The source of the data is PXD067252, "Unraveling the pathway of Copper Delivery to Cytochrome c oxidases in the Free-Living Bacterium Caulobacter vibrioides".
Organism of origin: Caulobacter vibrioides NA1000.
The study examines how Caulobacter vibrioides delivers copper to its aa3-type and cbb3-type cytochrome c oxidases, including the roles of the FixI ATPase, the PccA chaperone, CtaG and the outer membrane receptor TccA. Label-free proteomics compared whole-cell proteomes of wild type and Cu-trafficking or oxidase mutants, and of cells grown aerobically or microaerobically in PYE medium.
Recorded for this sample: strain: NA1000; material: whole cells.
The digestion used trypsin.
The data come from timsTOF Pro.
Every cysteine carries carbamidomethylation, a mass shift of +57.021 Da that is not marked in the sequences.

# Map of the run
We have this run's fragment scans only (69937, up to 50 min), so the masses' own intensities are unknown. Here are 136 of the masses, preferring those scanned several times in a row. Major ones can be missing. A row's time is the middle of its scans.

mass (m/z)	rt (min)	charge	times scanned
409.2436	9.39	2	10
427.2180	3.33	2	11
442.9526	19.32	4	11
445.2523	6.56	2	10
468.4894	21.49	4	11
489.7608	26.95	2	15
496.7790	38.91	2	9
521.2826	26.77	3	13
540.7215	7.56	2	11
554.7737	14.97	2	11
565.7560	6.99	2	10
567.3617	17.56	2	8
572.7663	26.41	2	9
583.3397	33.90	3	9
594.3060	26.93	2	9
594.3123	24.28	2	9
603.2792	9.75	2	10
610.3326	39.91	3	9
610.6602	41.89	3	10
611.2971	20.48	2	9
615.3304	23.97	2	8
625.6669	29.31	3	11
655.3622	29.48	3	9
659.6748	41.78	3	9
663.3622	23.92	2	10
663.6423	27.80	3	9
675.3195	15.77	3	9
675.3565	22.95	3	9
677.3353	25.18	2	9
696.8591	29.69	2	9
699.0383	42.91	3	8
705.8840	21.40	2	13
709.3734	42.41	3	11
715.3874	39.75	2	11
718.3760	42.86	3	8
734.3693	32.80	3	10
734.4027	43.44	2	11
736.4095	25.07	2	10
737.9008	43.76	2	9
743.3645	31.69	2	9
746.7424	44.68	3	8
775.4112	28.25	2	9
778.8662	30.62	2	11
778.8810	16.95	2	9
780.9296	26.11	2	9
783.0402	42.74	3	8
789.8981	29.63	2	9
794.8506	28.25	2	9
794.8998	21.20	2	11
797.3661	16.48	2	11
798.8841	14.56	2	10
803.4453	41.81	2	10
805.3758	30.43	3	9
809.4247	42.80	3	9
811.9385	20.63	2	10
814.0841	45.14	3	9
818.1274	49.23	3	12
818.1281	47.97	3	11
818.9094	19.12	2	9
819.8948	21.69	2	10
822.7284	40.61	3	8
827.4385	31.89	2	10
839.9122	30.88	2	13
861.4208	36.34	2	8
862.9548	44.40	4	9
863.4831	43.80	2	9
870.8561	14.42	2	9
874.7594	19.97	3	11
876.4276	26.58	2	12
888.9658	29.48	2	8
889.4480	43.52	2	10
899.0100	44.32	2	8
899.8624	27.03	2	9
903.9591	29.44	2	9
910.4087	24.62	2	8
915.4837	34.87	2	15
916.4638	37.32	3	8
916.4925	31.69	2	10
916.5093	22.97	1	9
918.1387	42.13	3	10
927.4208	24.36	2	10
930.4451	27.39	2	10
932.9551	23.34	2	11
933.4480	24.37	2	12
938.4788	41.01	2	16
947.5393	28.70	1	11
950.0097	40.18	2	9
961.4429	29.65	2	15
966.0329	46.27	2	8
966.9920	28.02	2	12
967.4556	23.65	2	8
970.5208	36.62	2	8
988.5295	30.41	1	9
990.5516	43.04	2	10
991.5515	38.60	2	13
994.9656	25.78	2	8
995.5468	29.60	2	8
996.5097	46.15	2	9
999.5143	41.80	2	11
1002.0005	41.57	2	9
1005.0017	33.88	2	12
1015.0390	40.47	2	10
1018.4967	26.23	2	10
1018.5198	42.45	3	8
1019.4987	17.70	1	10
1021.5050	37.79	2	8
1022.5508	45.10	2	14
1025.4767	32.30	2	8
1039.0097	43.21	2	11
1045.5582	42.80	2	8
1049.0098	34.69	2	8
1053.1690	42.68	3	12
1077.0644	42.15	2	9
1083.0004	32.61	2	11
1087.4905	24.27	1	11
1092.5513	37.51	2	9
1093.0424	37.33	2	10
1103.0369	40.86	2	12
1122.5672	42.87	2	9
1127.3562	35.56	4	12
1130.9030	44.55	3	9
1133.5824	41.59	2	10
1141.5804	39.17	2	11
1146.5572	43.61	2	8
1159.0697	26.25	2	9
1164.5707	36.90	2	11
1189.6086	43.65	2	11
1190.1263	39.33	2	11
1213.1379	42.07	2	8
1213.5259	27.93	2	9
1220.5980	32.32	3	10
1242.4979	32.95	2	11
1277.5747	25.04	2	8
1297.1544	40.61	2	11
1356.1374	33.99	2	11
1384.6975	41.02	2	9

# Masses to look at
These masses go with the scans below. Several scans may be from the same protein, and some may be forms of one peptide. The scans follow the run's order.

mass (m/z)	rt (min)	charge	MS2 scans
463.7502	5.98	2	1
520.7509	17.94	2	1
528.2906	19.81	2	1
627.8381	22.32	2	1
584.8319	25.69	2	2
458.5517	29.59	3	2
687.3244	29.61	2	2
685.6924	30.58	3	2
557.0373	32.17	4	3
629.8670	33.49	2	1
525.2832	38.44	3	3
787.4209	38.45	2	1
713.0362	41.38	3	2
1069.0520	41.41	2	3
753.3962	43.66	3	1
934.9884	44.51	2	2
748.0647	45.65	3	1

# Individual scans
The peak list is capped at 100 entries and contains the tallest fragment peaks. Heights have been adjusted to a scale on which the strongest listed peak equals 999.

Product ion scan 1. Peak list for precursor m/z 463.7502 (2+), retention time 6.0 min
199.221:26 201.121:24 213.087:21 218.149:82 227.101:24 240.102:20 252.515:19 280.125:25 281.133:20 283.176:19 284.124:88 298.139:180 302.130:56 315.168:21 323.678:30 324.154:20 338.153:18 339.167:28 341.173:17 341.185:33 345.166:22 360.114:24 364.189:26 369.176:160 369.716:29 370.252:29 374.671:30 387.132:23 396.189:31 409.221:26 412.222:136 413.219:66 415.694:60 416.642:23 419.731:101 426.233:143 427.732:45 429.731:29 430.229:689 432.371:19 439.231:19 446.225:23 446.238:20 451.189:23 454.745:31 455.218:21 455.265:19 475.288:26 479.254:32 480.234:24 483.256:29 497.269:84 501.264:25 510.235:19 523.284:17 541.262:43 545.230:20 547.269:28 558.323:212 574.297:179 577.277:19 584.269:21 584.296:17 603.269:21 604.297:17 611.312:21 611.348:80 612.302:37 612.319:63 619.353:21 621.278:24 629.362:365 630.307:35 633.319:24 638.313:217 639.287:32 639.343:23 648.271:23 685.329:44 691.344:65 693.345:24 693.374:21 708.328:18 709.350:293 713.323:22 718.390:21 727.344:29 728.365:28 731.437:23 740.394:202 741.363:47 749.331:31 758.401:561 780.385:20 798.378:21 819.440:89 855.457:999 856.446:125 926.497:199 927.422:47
Best hit: APEAKPDAK (very strong)
Ion assignments:
201.12: y_2-NH3
213.09: int. PD
218.15: y_2
227.10: int. PE
284.12: int. PDA
298.14: b_3
315.17: y_3-H2O
369.18: b_4
412.22: y_4-H2O
426.23: int. PEAK
430.23: y_4
454.75: prec-H2O²⁺
497.27: b_5
523.28: int. PEAKP
558.32: y_5
611.35: y_6-H2O
629.36: y_6
638.31: int. PEAKPD
691.34: b_7-H2O
709.35: b_7
740.39: y_7-H2O
758.40: y_7
780.39: b_8
855.46: y_8
926.50: prec

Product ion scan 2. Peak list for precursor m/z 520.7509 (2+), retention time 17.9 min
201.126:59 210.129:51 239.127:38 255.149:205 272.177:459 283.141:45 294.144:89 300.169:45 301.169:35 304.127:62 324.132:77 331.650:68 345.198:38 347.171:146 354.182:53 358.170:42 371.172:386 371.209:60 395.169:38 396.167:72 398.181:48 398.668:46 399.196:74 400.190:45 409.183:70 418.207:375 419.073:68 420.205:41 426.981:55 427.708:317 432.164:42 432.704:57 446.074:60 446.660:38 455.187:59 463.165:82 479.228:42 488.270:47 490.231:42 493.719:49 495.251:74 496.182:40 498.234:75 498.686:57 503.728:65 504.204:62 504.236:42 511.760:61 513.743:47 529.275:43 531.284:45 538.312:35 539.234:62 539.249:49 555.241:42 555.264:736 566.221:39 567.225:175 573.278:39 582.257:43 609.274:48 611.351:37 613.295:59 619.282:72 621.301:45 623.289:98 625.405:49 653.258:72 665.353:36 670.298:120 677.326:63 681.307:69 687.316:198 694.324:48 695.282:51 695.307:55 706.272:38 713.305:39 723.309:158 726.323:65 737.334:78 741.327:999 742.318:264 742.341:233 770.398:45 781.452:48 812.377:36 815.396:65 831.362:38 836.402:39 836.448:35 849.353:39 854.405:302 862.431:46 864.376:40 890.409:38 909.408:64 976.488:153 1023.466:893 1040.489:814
Best hit: WIADHAGDR (very strong)
Ion assignments:
272.18: a_2
300.17: b_2
324.13: int. ADH
347.17: y_3
371.17: y_7²⁺
371.21: b_3
395.17: int. ADHA
400.19: y_4-H2O
418.21: y_4
427.71: y_8²⁺
555.26: y_5
623.29: b_5
653.26: y_6-NH3
670.30: y_6
694.32: b_6
723.31: y_7-H2O
741.33: y_7
836.40: y_8-H2O
854.41: y_8
1040.49: prec

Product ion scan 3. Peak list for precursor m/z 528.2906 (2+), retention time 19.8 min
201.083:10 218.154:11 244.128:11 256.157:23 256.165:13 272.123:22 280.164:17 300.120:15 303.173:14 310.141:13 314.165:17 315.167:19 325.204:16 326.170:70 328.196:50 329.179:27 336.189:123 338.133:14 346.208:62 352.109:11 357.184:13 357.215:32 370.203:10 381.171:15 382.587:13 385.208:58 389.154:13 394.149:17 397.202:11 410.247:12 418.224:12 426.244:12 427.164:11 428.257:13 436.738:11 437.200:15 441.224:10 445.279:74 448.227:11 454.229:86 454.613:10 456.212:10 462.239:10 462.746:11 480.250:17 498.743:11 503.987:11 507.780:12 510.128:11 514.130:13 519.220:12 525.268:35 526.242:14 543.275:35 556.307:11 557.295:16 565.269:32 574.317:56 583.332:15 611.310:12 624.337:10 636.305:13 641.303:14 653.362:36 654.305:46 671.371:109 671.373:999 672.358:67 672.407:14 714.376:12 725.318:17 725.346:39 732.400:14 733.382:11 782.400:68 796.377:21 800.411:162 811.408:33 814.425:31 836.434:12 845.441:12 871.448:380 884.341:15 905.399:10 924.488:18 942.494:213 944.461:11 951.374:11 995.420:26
Best hit: IAAEPEVQAK (very strong)
Ion assignments:
218.15: y_2
256.17: b_3
272.12: int. AAE
326.17: int. PEV
328.20: y_3-H2O
329.18: y_3-NH3
336.19: y_6²⁺
346.21: y_3
357.22: a_4
385.21: b_4
428.26: y_4-NH3
445.28: y_4
454.23: int. PEVQ
462.75: y_9-H2O²⁺
525.27: int. PEVQA
556.31: y_5-H2O
557.30: y_5-NH3
574.32: y_5
611.31: b_6
653.36: y_6-H2O
671.37: y_6
782.40: y_7-H2O
800.41: y_7
871.45: y_8
924.49: y_9-H2O
942.49: y_9

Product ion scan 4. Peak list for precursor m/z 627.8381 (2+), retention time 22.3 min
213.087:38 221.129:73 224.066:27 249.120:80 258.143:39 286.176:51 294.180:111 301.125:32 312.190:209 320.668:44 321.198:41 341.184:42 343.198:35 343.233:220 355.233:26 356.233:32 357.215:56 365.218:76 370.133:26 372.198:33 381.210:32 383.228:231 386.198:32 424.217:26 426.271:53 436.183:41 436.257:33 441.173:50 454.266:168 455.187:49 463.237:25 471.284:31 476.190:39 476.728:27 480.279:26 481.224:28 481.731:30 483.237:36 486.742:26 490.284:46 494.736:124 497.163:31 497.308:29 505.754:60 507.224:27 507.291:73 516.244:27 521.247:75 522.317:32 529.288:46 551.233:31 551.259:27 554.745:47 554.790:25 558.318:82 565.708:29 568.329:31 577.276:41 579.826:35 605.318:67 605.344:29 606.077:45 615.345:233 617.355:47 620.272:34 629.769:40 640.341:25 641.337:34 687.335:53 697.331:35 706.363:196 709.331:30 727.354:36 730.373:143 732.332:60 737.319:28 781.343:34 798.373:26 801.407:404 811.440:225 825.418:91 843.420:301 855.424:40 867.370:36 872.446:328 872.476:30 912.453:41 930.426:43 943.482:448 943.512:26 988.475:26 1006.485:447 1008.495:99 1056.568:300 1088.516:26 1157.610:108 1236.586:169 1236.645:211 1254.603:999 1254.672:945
Best hit: PTLAAADGSQPVK (very strong)
Ion assignments:
286.18: int. TLA
294.18: b_3-H2O
312.19: b_3
343.23: y_3
355.23: a_4
357.22: int. TLAA
365.22: b_4-H2O
383.23: b_4
426.27: a_5
436.26: b_5-H2O
454.27: b_5
463.24: y_10-H2O²⁺
471.28: y_4
507.29: b_6-H2O
558.32: y_5
615.35: y_6
730.37: y_7
801.41: y_8
855.42: y_9-NH3
872.45: y_9
912.45: b_10
943.48: y_10
1056.57: y_11
1157.61: y_12
1254.67: prec

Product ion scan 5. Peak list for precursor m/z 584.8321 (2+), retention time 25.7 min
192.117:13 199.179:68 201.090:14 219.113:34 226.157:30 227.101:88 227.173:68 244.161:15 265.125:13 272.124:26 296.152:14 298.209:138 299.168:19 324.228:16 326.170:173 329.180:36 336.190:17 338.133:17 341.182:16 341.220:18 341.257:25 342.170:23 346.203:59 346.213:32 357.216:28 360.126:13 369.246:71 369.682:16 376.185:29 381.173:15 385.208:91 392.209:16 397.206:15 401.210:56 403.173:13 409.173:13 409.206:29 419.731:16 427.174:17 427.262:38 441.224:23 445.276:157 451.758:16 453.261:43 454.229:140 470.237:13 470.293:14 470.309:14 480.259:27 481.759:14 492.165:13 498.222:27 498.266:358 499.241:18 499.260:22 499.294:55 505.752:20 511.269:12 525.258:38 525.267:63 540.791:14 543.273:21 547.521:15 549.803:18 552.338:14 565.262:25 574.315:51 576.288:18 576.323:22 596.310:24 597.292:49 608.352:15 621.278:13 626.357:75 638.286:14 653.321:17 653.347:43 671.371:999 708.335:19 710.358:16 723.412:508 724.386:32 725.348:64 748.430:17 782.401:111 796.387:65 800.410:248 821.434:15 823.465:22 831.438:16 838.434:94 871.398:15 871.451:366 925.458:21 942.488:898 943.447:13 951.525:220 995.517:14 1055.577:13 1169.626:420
Compared with scan 3, this peptide measures about 113.08 Da heavier. The peaks in common include that scan's y_3, y_4, y_5, y_6, y_6²⁺, y_7, y_8 and y_9. Moved by the same mass: scan 3's b_3 to 369.25 (b_4 here), b_6 to 724.39 (b_7 here).
Best hit: LIAAEPEVQAK (very strong)
Ion assignments:
199.18: a_2
227.10: int. EP
227.17: b_2
272.12: int. AAE
298.21: b_3
299.17: int. VQA
326.17: int. PEV
329.18: y_3-NH3
336.19: y_6²⁺
341.26: a_4
346.21: y_3
369.25: b_4
385.21: int. IAAE
445.28: y_4
454.23: int. PEVQ
525.27: int. PEVQA
574.32: y_5
576.32: prec-NH3²⁺
671.37: y_6
724.39: b_7
782.40: y_7-H2O
800.41: y_7
823.47: b_8
871.45: y_8
925.46: y_9-NH3
942.49: y_9
951.53: b_9
1055.58: y_10
Further peaks fit a co-eluting peptide: AFLDPKPPER, charge 2, m/z 585.32; its peaks: b_2 219.11, y_3 401.21, y_4 498.27, y_5 626.36, y_6 723.41, b_9 995.52

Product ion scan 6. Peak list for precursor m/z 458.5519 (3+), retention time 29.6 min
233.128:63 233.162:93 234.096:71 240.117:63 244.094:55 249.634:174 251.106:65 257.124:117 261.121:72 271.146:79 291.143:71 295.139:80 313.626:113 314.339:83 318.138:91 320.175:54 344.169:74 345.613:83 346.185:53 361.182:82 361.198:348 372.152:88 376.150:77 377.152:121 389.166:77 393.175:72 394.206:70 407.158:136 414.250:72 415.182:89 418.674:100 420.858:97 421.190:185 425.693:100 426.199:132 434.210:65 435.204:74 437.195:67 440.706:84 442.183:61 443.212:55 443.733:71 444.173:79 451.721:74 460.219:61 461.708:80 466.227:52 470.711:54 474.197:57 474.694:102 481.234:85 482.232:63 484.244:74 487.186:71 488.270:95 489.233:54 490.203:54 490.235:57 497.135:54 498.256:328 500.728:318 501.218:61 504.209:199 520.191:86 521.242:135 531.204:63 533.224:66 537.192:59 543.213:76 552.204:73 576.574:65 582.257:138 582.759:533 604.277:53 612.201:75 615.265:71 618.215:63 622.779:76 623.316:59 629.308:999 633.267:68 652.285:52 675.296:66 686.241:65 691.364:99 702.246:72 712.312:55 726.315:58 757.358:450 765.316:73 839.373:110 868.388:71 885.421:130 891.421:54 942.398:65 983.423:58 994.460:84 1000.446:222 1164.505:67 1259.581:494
Best hit: LPYDQQMHWR (very strong)
Ion assignments:
249.63: y_3²⁺
344.17: y_2-NH3
361.20: y_2
372.15: int. DQQ
376.15: int. PYD
407.16: int. YDQ
420.86: y_9³⁺
443.21: y_6²⁺
481.23: y_3-NH3
489.23: b_4
498.26: y_3
500.73: y_7²⁺
504.21: int. PYDQ
582.26: y_8²⁺
629.31: y_4
757.36: y_5
868.39: y_6-NH3
885.42: y_6
983.42: y_7-NH3
1000.45: y_7

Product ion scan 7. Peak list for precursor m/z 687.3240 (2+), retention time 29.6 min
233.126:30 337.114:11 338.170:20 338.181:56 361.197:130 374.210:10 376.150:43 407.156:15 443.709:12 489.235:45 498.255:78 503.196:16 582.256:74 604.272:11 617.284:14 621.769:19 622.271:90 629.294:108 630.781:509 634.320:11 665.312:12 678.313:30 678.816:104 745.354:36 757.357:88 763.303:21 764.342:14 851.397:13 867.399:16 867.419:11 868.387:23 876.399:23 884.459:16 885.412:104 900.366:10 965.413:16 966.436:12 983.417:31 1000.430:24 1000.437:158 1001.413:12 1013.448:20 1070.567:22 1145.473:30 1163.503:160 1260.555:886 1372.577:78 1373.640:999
Same neutral mass as scan 6, at another charge and at about the same time. Recurring here: scan 6's b_4, y_2, y_3, y_4, y_5, y_6, y_7 and y_8²⁺.
Best hit: LPYDQQMHWR (very strong)
Ion assignments:
361.20: y_2
374.21: b_3
376.15: int. PYD
407.16: int. YDQ
489.24: b_4
498.26: y_3
582.26: y_8²⁺
617.28: b_5
621.77: y_9-H2O²⁺
622.27: y_9-NH3²⁺
629.29: y_4
630.78: y_9²⁺
678.31: prec-H2O²⁺
678.82: prec-NH3²⁺
745.35: b_6
757.36: y_5
763.30: int. PYDQQM
868.39: y_6-NH3
876.40: b_7
885.41: y_6
983.42: y_7-NH3
1000.44: y_7
1013.45: b_8
1163.50: y_8
1260.56: y_9
1373.64: prec

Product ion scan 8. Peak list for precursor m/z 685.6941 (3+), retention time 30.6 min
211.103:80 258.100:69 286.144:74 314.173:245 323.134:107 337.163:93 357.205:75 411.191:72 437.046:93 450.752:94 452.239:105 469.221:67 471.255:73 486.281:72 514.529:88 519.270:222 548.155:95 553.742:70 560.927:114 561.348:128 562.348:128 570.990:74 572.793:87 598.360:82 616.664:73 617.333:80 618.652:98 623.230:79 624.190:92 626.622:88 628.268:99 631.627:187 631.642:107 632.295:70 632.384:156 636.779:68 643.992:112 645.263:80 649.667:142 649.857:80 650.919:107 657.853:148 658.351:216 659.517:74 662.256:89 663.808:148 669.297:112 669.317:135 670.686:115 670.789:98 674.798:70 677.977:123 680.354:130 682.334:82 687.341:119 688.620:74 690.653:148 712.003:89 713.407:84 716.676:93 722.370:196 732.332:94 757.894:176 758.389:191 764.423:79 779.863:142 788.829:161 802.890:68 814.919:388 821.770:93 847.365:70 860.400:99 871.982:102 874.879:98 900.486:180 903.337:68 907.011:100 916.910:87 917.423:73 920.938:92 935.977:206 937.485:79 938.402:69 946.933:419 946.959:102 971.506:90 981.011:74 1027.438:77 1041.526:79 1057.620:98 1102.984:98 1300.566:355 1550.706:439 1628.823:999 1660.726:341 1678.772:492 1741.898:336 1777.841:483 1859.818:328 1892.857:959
Best hit: IAEINAETCPAARPLVSSR (strong)
Ion assignments:
314.17: b_3
657.85: y_12²⁺
658.35: y_12²⁺ isotope
722.37: y_13²⁺
757.89: y_14²⁺
758.39: y_14²⁺ isotope
814.92: y_15²⁺
935.98: y_17²⁺
971.51: y_18²⁺
1628.82: y_15
1741.90: y_16

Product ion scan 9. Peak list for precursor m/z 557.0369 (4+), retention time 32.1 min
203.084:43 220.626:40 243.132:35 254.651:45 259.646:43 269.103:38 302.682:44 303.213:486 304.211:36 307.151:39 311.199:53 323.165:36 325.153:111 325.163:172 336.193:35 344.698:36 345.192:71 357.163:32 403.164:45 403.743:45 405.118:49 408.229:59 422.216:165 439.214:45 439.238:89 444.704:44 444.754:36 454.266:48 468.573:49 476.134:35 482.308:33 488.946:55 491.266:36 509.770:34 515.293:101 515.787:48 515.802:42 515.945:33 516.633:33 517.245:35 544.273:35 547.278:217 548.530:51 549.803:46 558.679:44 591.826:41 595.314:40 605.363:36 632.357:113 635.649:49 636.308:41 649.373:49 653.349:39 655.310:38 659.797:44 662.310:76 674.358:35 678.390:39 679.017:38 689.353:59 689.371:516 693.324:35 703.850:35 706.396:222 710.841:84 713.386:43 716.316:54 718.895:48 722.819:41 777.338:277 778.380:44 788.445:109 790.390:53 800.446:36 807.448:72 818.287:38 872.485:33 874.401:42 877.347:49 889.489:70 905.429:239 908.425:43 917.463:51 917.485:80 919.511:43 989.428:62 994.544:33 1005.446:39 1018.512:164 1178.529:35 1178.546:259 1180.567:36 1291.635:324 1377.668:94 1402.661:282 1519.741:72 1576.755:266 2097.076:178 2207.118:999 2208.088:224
Best hit: QGRPPLGVEICLKDDEDKR (very strong)
Ion assignments:
243.13: int. EI
259.65: b_5-H2O²⁺
303.21: y_2
325.16: b_3-NH3
344.70: b_7-H2O²⁺
345.19: b_7-NH3²⁺
403.16: int. EIC
422.22: b_4-NH3
439.24: b_4
444.70: y_7-NH3²⁺
509.77: y_8²⁺
515.29: b_10-H2O²⁺
515.79: b_10-NH3²⁺
517.25: int. CLKD
547.28: y_4
595.31: b_11-H2O²⁺
632.36: b_6-NH3
649.37: b_6
662.31: y_5
689.37: b_7-NH3
706.40: b_7
710.84: y_11²⁺
777.34: y_6
788.45: b_8-NH3
905.43: y_7
917.49: b_9-NH3
1018.51: y_8
1178.55: y_9
1291.64: y_10
1402.66: y_11-H2O
1519.74: y_12
1576.76: y_13
2097.08: y_18

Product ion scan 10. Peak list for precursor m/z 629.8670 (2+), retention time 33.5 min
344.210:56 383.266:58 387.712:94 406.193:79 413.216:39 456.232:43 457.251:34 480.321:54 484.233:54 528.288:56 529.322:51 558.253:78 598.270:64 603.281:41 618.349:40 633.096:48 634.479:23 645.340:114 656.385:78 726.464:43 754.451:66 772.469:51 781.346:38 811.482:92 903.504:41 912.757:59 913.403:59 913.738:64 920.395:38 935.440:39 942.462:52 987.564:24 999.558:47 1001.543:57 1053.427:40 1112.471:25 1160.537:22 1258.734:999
Best hit: RVSNALLGMGIK (strong)
Ion assignments:
457.25: b_4
528.29: b_5
726.46: a_7
754.45: b_7
811.48: b_8
999.56: b_10
1258.73: prec

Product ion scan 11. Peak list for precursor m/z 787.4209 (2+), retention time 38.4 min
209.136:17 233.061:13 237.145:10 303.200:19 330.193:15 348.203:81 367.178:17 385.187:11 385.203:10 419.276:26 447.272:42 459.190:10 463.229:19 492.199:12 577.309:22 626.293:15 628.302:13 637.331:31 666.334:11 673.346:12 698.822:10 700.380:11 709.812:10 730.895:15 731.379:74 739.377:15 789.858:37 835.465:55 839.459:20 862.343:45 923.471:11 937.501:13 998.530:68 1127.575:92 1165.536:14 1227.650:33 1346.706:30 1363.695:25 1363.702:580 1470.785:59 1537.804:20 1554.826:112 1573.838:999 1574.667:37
Best hit: LPHVEYVVVFTDR (very strong)
Ion assignments:
330.19: b_3-H2O
348.20: b_3
419.28: a_4
447.27: b_4
463.23: int. PHVE
626.29: int. PHVEY
637.33: y_5
673.35: y_11-H2O²⁺
739.38: b_6
835.47: y_7
998.53: y_8
1127.58: y_9
1363.70: y_11
1573.84: prec

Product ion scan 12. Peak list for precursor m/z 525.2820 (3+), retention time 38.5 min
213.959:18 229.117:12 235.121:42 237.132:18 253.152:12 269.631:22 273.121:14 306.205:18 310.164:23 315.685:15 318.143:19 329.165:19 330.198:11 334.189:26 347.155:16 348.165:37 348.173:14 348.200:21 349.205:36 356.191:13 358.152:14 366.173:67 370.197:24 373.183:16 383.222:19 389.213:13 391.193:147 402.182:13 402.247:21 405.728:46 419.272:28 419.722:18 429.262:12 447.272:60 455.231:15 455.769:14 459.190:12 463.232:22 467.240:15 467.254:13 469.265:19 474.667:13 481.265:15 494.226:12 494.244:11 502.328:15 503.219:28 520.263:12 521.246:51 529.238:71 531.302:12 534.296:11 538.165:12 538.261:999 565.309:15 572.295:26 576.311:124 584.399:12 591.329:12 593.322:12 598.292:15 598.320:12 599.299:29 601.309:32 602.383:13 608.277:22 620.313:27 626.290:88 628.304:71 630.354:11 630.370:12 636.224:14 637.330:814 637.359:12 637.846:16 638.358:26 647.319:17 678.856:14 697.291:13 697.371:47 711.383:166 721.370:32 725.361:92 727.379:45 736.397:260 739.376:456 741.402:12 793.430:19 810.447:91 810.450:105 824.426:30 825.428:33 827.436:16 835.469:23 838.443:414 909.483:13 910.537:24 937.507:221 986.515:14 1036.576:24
The same neutral mass as scan 11, at another charge and at about the same time. Shared peaks include scan 11's b_3, b_4, b_6, y_5 and y_7.
Best hit: LPHVEYVVVFTDR (very strong)
Ion assignments:
229.12: int. VE
235.12: int. PH
237.13: int. HV
269.63: y_4²⁺
273.12: y_2-NH3
310.16: y_5-H2O²⁺
330.20: b_3-H2O
334.19: int. PHV
348.17: int. HVE-H2O
348.20: b_3
366.17: int. HVE
370.20: b_6²⁺
373.18: y_3-H2O
391.19: y_3
419.27: a_4
419.72: b_7²⁺
429.26: b_4-H2O
447.27: b_4
463.23: int. PHVE
469.27: b_8²⁺
529.24: int. HVEY
538.26: y_4
576.31: b_5
620.31: y_5-NH3
626.29: int. PHVEY
637.33: y_5
711.38: a_6
721.37: b_6-H2O
725.36: int. PHVEYV
736.40: y_6
739.38: b_6
810.45: a_7
835.47: y_7
838.44: b_7
937.51: b_8
1036.58: b_9

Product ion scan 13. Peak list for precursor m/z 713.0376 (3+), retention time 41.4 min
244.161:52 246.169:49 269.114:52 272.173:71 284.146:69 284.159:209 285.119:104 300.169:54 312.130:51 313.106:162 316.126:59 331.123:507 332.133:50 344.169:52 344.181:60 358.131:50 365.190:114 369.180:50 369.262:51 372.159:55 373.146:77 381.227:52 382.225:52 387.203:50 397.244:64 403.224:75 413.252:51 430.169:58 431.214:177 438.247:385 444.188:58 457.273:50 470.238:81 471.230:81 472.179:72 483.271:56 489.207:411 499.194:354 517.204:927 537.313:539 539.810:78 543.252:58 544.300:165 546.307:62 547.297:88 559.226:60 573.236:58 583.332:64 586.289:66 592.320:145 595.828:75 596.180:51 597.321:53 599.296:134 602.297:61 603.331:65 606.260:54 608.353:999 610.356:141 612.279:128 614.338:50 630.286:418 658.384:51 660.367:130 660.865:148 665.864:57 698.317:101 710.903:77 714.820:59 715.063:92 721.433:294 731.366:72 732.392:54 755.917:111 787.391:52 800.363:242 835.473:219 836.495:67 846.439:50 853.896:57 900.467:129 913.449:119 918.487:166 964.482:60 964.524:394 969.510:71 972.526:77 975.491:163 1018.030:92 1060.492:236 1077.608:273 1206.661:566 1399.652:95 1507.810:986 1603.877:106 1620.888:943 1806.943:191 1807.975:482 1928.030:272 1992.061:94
Best hit: SGGEWISTIEIENIAVGHPK (very strong)
Ion assignments:
244.16: y_2
272.17: int. WI-CO
300.17: int. WI
331.12: b_4
344.18: int. TIE
365.19: int. AVGH
381.23: y_3
387.20: int. WIS
430.17: int. GGEW
431.21: int. STIE
438.25: y_4
489.21: a_5
499.19: b_5-H2O
517.20: b_5
537.31: y_5
608.35: y_6
612.28: b_6-H2O
630.29: b_6
660.37: y_12²⁺
660.87: y_12²⁺ isotope
710.90: y_13²⁺
721.43: y_7
800.36: b_8-H2O
835.47: y_8
913.45: b_9-H2O
964.52: y_9
1060.49: b_10
1077.61: y_10
1206.66: y_11
1399.65: b_13-NH3
1507.81: y_14
1603.88: y_15-NH3
1620.89: y_15
1806.94: y_16

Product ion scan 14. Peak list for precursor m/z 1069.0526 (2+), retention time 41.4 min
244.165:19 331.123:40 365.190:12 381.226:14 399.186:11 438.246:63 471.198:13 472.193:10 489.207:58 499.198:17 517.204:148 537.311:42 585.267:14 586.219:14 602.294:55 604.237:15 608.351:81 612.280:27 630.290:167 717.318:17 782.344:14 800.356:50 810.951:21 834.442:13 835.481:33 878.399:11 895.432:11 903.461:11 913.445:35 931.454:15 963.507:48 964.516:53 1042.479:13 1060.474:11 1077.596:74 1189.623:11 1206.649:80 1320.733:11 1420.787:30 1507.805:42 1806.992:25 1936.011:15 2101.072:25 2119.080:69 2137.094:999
The same neutral mass as scan 13, at another charge and at about the same time. The peaks in common include scan 13's y_4, y_5, y_6, y_8, y_9, y_10, y_11 and y_14.
Best hit: SGGEWISTIEIENIAVGHPK (very strong)
Ion assignments:
244.17: y_2
331.12: b_4
365.19: int. AVGH
381.23: y_3
438.25: y_4
489.21: a_5
499.20: b_5-H2O
517.20: b_5
537.31: y_5
602.29: a_6
608.35: y_6
612.28: b_6-H2O
630.29: b_6
717.32: b_7
800.36: b_8-H2O
810.95: y_15²⁺
835.48: y_8
903.46: a_9
913.45: b_9-H2O
931.45: b_9
964.52: y_9
1042.48: b_10-H2O
1060.47: b_10
1077.60: y_10
1189.62: y_11-NH3
1206.65: y_11
1420.79: y_13
1507.81: y_14
1806.99: y_16
1936.01: y_17
2137.09: prec

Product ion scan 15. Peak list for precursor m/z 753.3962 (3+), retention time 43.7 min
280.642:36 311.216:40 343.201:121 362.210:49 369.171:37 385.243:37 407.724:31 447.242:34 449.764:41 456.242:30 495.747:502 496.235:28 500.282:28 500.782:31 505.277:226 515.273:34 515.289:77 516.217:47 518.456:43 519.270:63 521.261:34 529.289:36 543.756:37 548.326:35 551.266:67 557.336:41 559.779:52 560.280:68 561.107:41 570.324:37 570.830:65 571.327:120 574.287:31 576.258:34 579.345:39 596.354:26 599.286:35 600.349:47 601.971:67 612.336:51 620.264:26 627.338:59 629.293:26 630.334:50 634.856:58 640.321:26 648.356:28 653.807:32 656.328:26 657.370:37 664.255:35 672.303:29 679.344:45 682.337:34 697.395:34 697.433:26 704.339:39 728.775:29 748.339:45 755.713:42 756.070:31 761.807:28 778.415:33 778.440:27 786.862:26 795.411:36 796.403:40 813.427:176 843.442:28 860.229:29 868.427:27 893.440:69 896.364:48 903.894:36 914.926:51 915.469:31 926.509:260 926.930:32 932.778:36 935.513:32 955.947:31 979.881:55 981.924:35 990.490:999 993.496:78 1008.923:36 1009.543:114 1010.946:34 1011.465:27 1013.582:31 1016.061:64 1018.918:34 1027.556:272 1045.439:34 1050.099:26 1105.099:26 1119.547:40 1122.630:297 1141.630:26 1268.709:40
Best hit: SNFLHTLITLQPDVM(+15.99)GLSQK (very strong)
Ion assignments:
362.21: y_3
495.75: y_9²⁺
505.28: b_9-H2O²⁺
515.29: y_5-NH3
551.27: y_10-NH3²⁺
559.78: y_10²⁺
560.28: y_10²⁺ isotope
570.83: b_10²⁺
599.29: b_5
629.29: int. PDVM(+15.99)GL
634.86: b_11²⁺
679.34: y_6
682.34: b_6-H2O
778.42: y_7
795.41: b_7-H2O
796.40: b_7-NH3
813.43: b_7
893.44: y_8
926.51: b_8
990.49: y_9
1009.54: b_9-H2O
1027.56: b_9
1122.63: b_10-H2O
1268.71: b_11

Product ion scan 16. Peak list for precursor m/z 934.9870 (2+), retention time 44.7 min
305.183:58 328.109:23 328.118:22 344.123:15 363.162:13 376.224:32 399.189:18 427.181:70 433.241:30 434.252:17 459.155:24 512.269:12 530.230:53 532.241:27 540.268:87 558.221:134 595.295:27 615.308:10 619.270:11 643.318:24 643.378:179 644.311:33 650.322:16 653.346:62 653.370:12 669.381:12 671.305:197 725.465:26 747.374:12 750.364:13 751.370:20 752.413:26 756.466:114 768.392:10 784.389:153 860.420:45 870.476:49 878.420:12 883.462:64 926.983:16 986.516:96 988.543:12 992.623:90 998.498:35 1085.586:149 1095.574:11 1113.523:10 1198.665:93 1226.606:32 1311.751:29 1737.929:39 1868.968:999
Best hit: MPDDVLIVDDIPLGATGK (very strong)
Ion assignments:
305.18: y_3
344.12: b_3
376.22: y_4
427.18: int. PDDV
433.24: y_5
459.16: b_4
530.23: a_5
540.27: int. PDDVL
558.22: b_5
643.32: a_6
643.38: y_7
671.31: b_6
756.47: y_8
784.39: b_7
883.46: b_8
986.52: y_10
998.50: b_9
1085.59: y_11
1113.52: b_10
1198.67: y_12
1226.61: b_11
1311.75: y_13
1737.93: y_17
1868.97: prec

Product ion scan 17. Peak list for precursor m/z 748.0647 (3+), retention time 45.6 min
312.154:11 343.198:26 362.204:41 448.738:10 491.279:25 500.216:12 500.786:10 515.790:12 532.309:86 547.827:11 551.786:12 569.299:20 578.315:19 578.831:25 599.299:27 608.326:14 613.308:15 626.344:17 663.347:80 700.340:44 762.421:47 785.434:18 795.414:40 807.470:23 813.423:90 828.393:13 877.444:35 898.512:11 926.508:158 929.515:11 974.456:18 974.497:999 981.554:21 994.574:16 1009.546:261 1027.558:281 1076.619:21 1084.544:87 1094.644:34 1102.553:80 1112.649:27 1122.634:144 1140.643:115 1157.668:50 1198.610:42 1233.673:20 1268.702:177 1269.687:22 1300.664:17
Against scan 15, this peptide measures about 15.99 Da lighter. Shared peaks include scan 15's b_5, b_7, b_8, b_9, b_11 and y_3. Moved by the same mass, divided by the ion's charge: that scan's y_6 to 663.35, y_7 to 762.42, y_8 to 877.44, y_9 to 974.50, y_10²⁺ to 551.79.
Best hit: SNFLHTLITLQPDVMGLSQK (very strong)
Ion assignments:
312.15: int. PDV
343.20: int. TLQ
362.20: y_3
500.22: int. PDVMG
532.31: y_5
551.79: y_10²⁺
599.30: b_5
608.33: y_11²⁺
626.34: b_11-NH3²⁺
663.35: y_6
700.34: b_6
762.42: y_7
785.43: a_7
795.41: b_7-H2O
813.42: b_7
877.44: y_8
898.51: a_8
926.51: b_8
974.50: y_9
1009.55: b_9-H2O
1027.56: b_9
1084.54: y_10-H2O
1102.55: y_10
1112.65: a_10
1122.63: b_10-H2O
1140.64: b_10
1198.61: y_11-NH3
1268.70: b_11

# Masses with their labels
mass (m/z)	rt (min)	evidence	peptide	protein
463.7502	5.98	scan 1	APEAKPDAK	3-methylmercaptopropionyl-CoA ligase (A0A0H3C895)
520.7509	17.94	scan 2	WIADHAGDR	3-methylmercaptopropionyl-CoA ligase (A0A0H3C895)
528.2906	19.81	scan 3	IAAEPEVQAK	3-methylmercaptopropionyl-CoA ligase (A0A0H3C895)
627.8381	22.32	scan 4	PTLAAADGSQPVK	3-methylmercaptopropionyl-CoA ligase (A0A0H3C895)
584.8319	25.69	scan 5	LIAAEPEVQAK	3-methylmercaptopropionyl-CoA ligase (A0A0H3C895)
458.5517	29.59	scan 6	LPYDQQMHWR	3-methylmercaptopropionyl-CoA ligase (A0A0H3C895)
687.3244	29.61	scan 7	LPYDQQMHWR	3-methylmercaptopropionyl-CoA ligase (A0A0H3C895)
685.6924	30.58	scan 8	IAEINAETCPAARPLVSSR	3-methylmercaptopropionyl-CoA ligase (A0A0H3C895)
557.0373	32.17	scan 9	QGRPPLGVEICLKDDEDKR	3-methylmercaptopropionyl-CoA ligase (A0A0H3C895)
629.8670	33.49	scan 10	RVSNALLGMGIK	3-methylmercaptopropionyl-CoA ligase (A0A0H3C895)
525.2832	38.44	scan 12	LPHVEYVVVFTDR	3-methylmercaptopropionyl-CoA ligase (A0A0H3C895)
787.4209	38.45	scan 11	LPHVEYVVVFTDR	3-methylmercaptopropionyl-CoA ligase (A0A0H3C895)
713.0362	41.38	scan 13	SGGEWISTIEIENIAVGHPK	3-methylmercaptopropionyl-CoA ligase (A0A0H3C895)
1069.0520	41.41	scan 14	SGGEWISTIEIENIAVGHPK	3-methylmercaptopropionyl-CoA ligase (A0A0H3C895)
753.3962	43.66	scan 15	SNFLHTLITLQPDVM(+15.99)GLSQK	3-methylmercaptopropionyl-CoA ligase (A0A0H3C895)
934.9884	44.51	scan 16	MPDDVLIVDDIPLGATGK	3-methylmercaptopropionyl-CoA ligase (A0A0H3C895)
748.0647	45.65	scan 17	SNFLHTLITLQPDVMGLSQK	3-methylmercaptopropionyl-CoA ligase (A0A0H3C895)

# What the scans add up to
- Scans 1, 2, 3, 4, 5, 6, 7, 8, 9, 10, 11, 12, 13, 14, 15, 16 and 17: 13 peptides of 3-methylmercaptopropionyl-CoA ligase (CCNA_00970, A0A0H3C895). These scans cover residues 51-62, 105-113, 132-144, 209-228, 355-364, 367-385, 448-467, 515-532, 563-575, 626-636, 689-697 and 900-918 of its 1006 residues.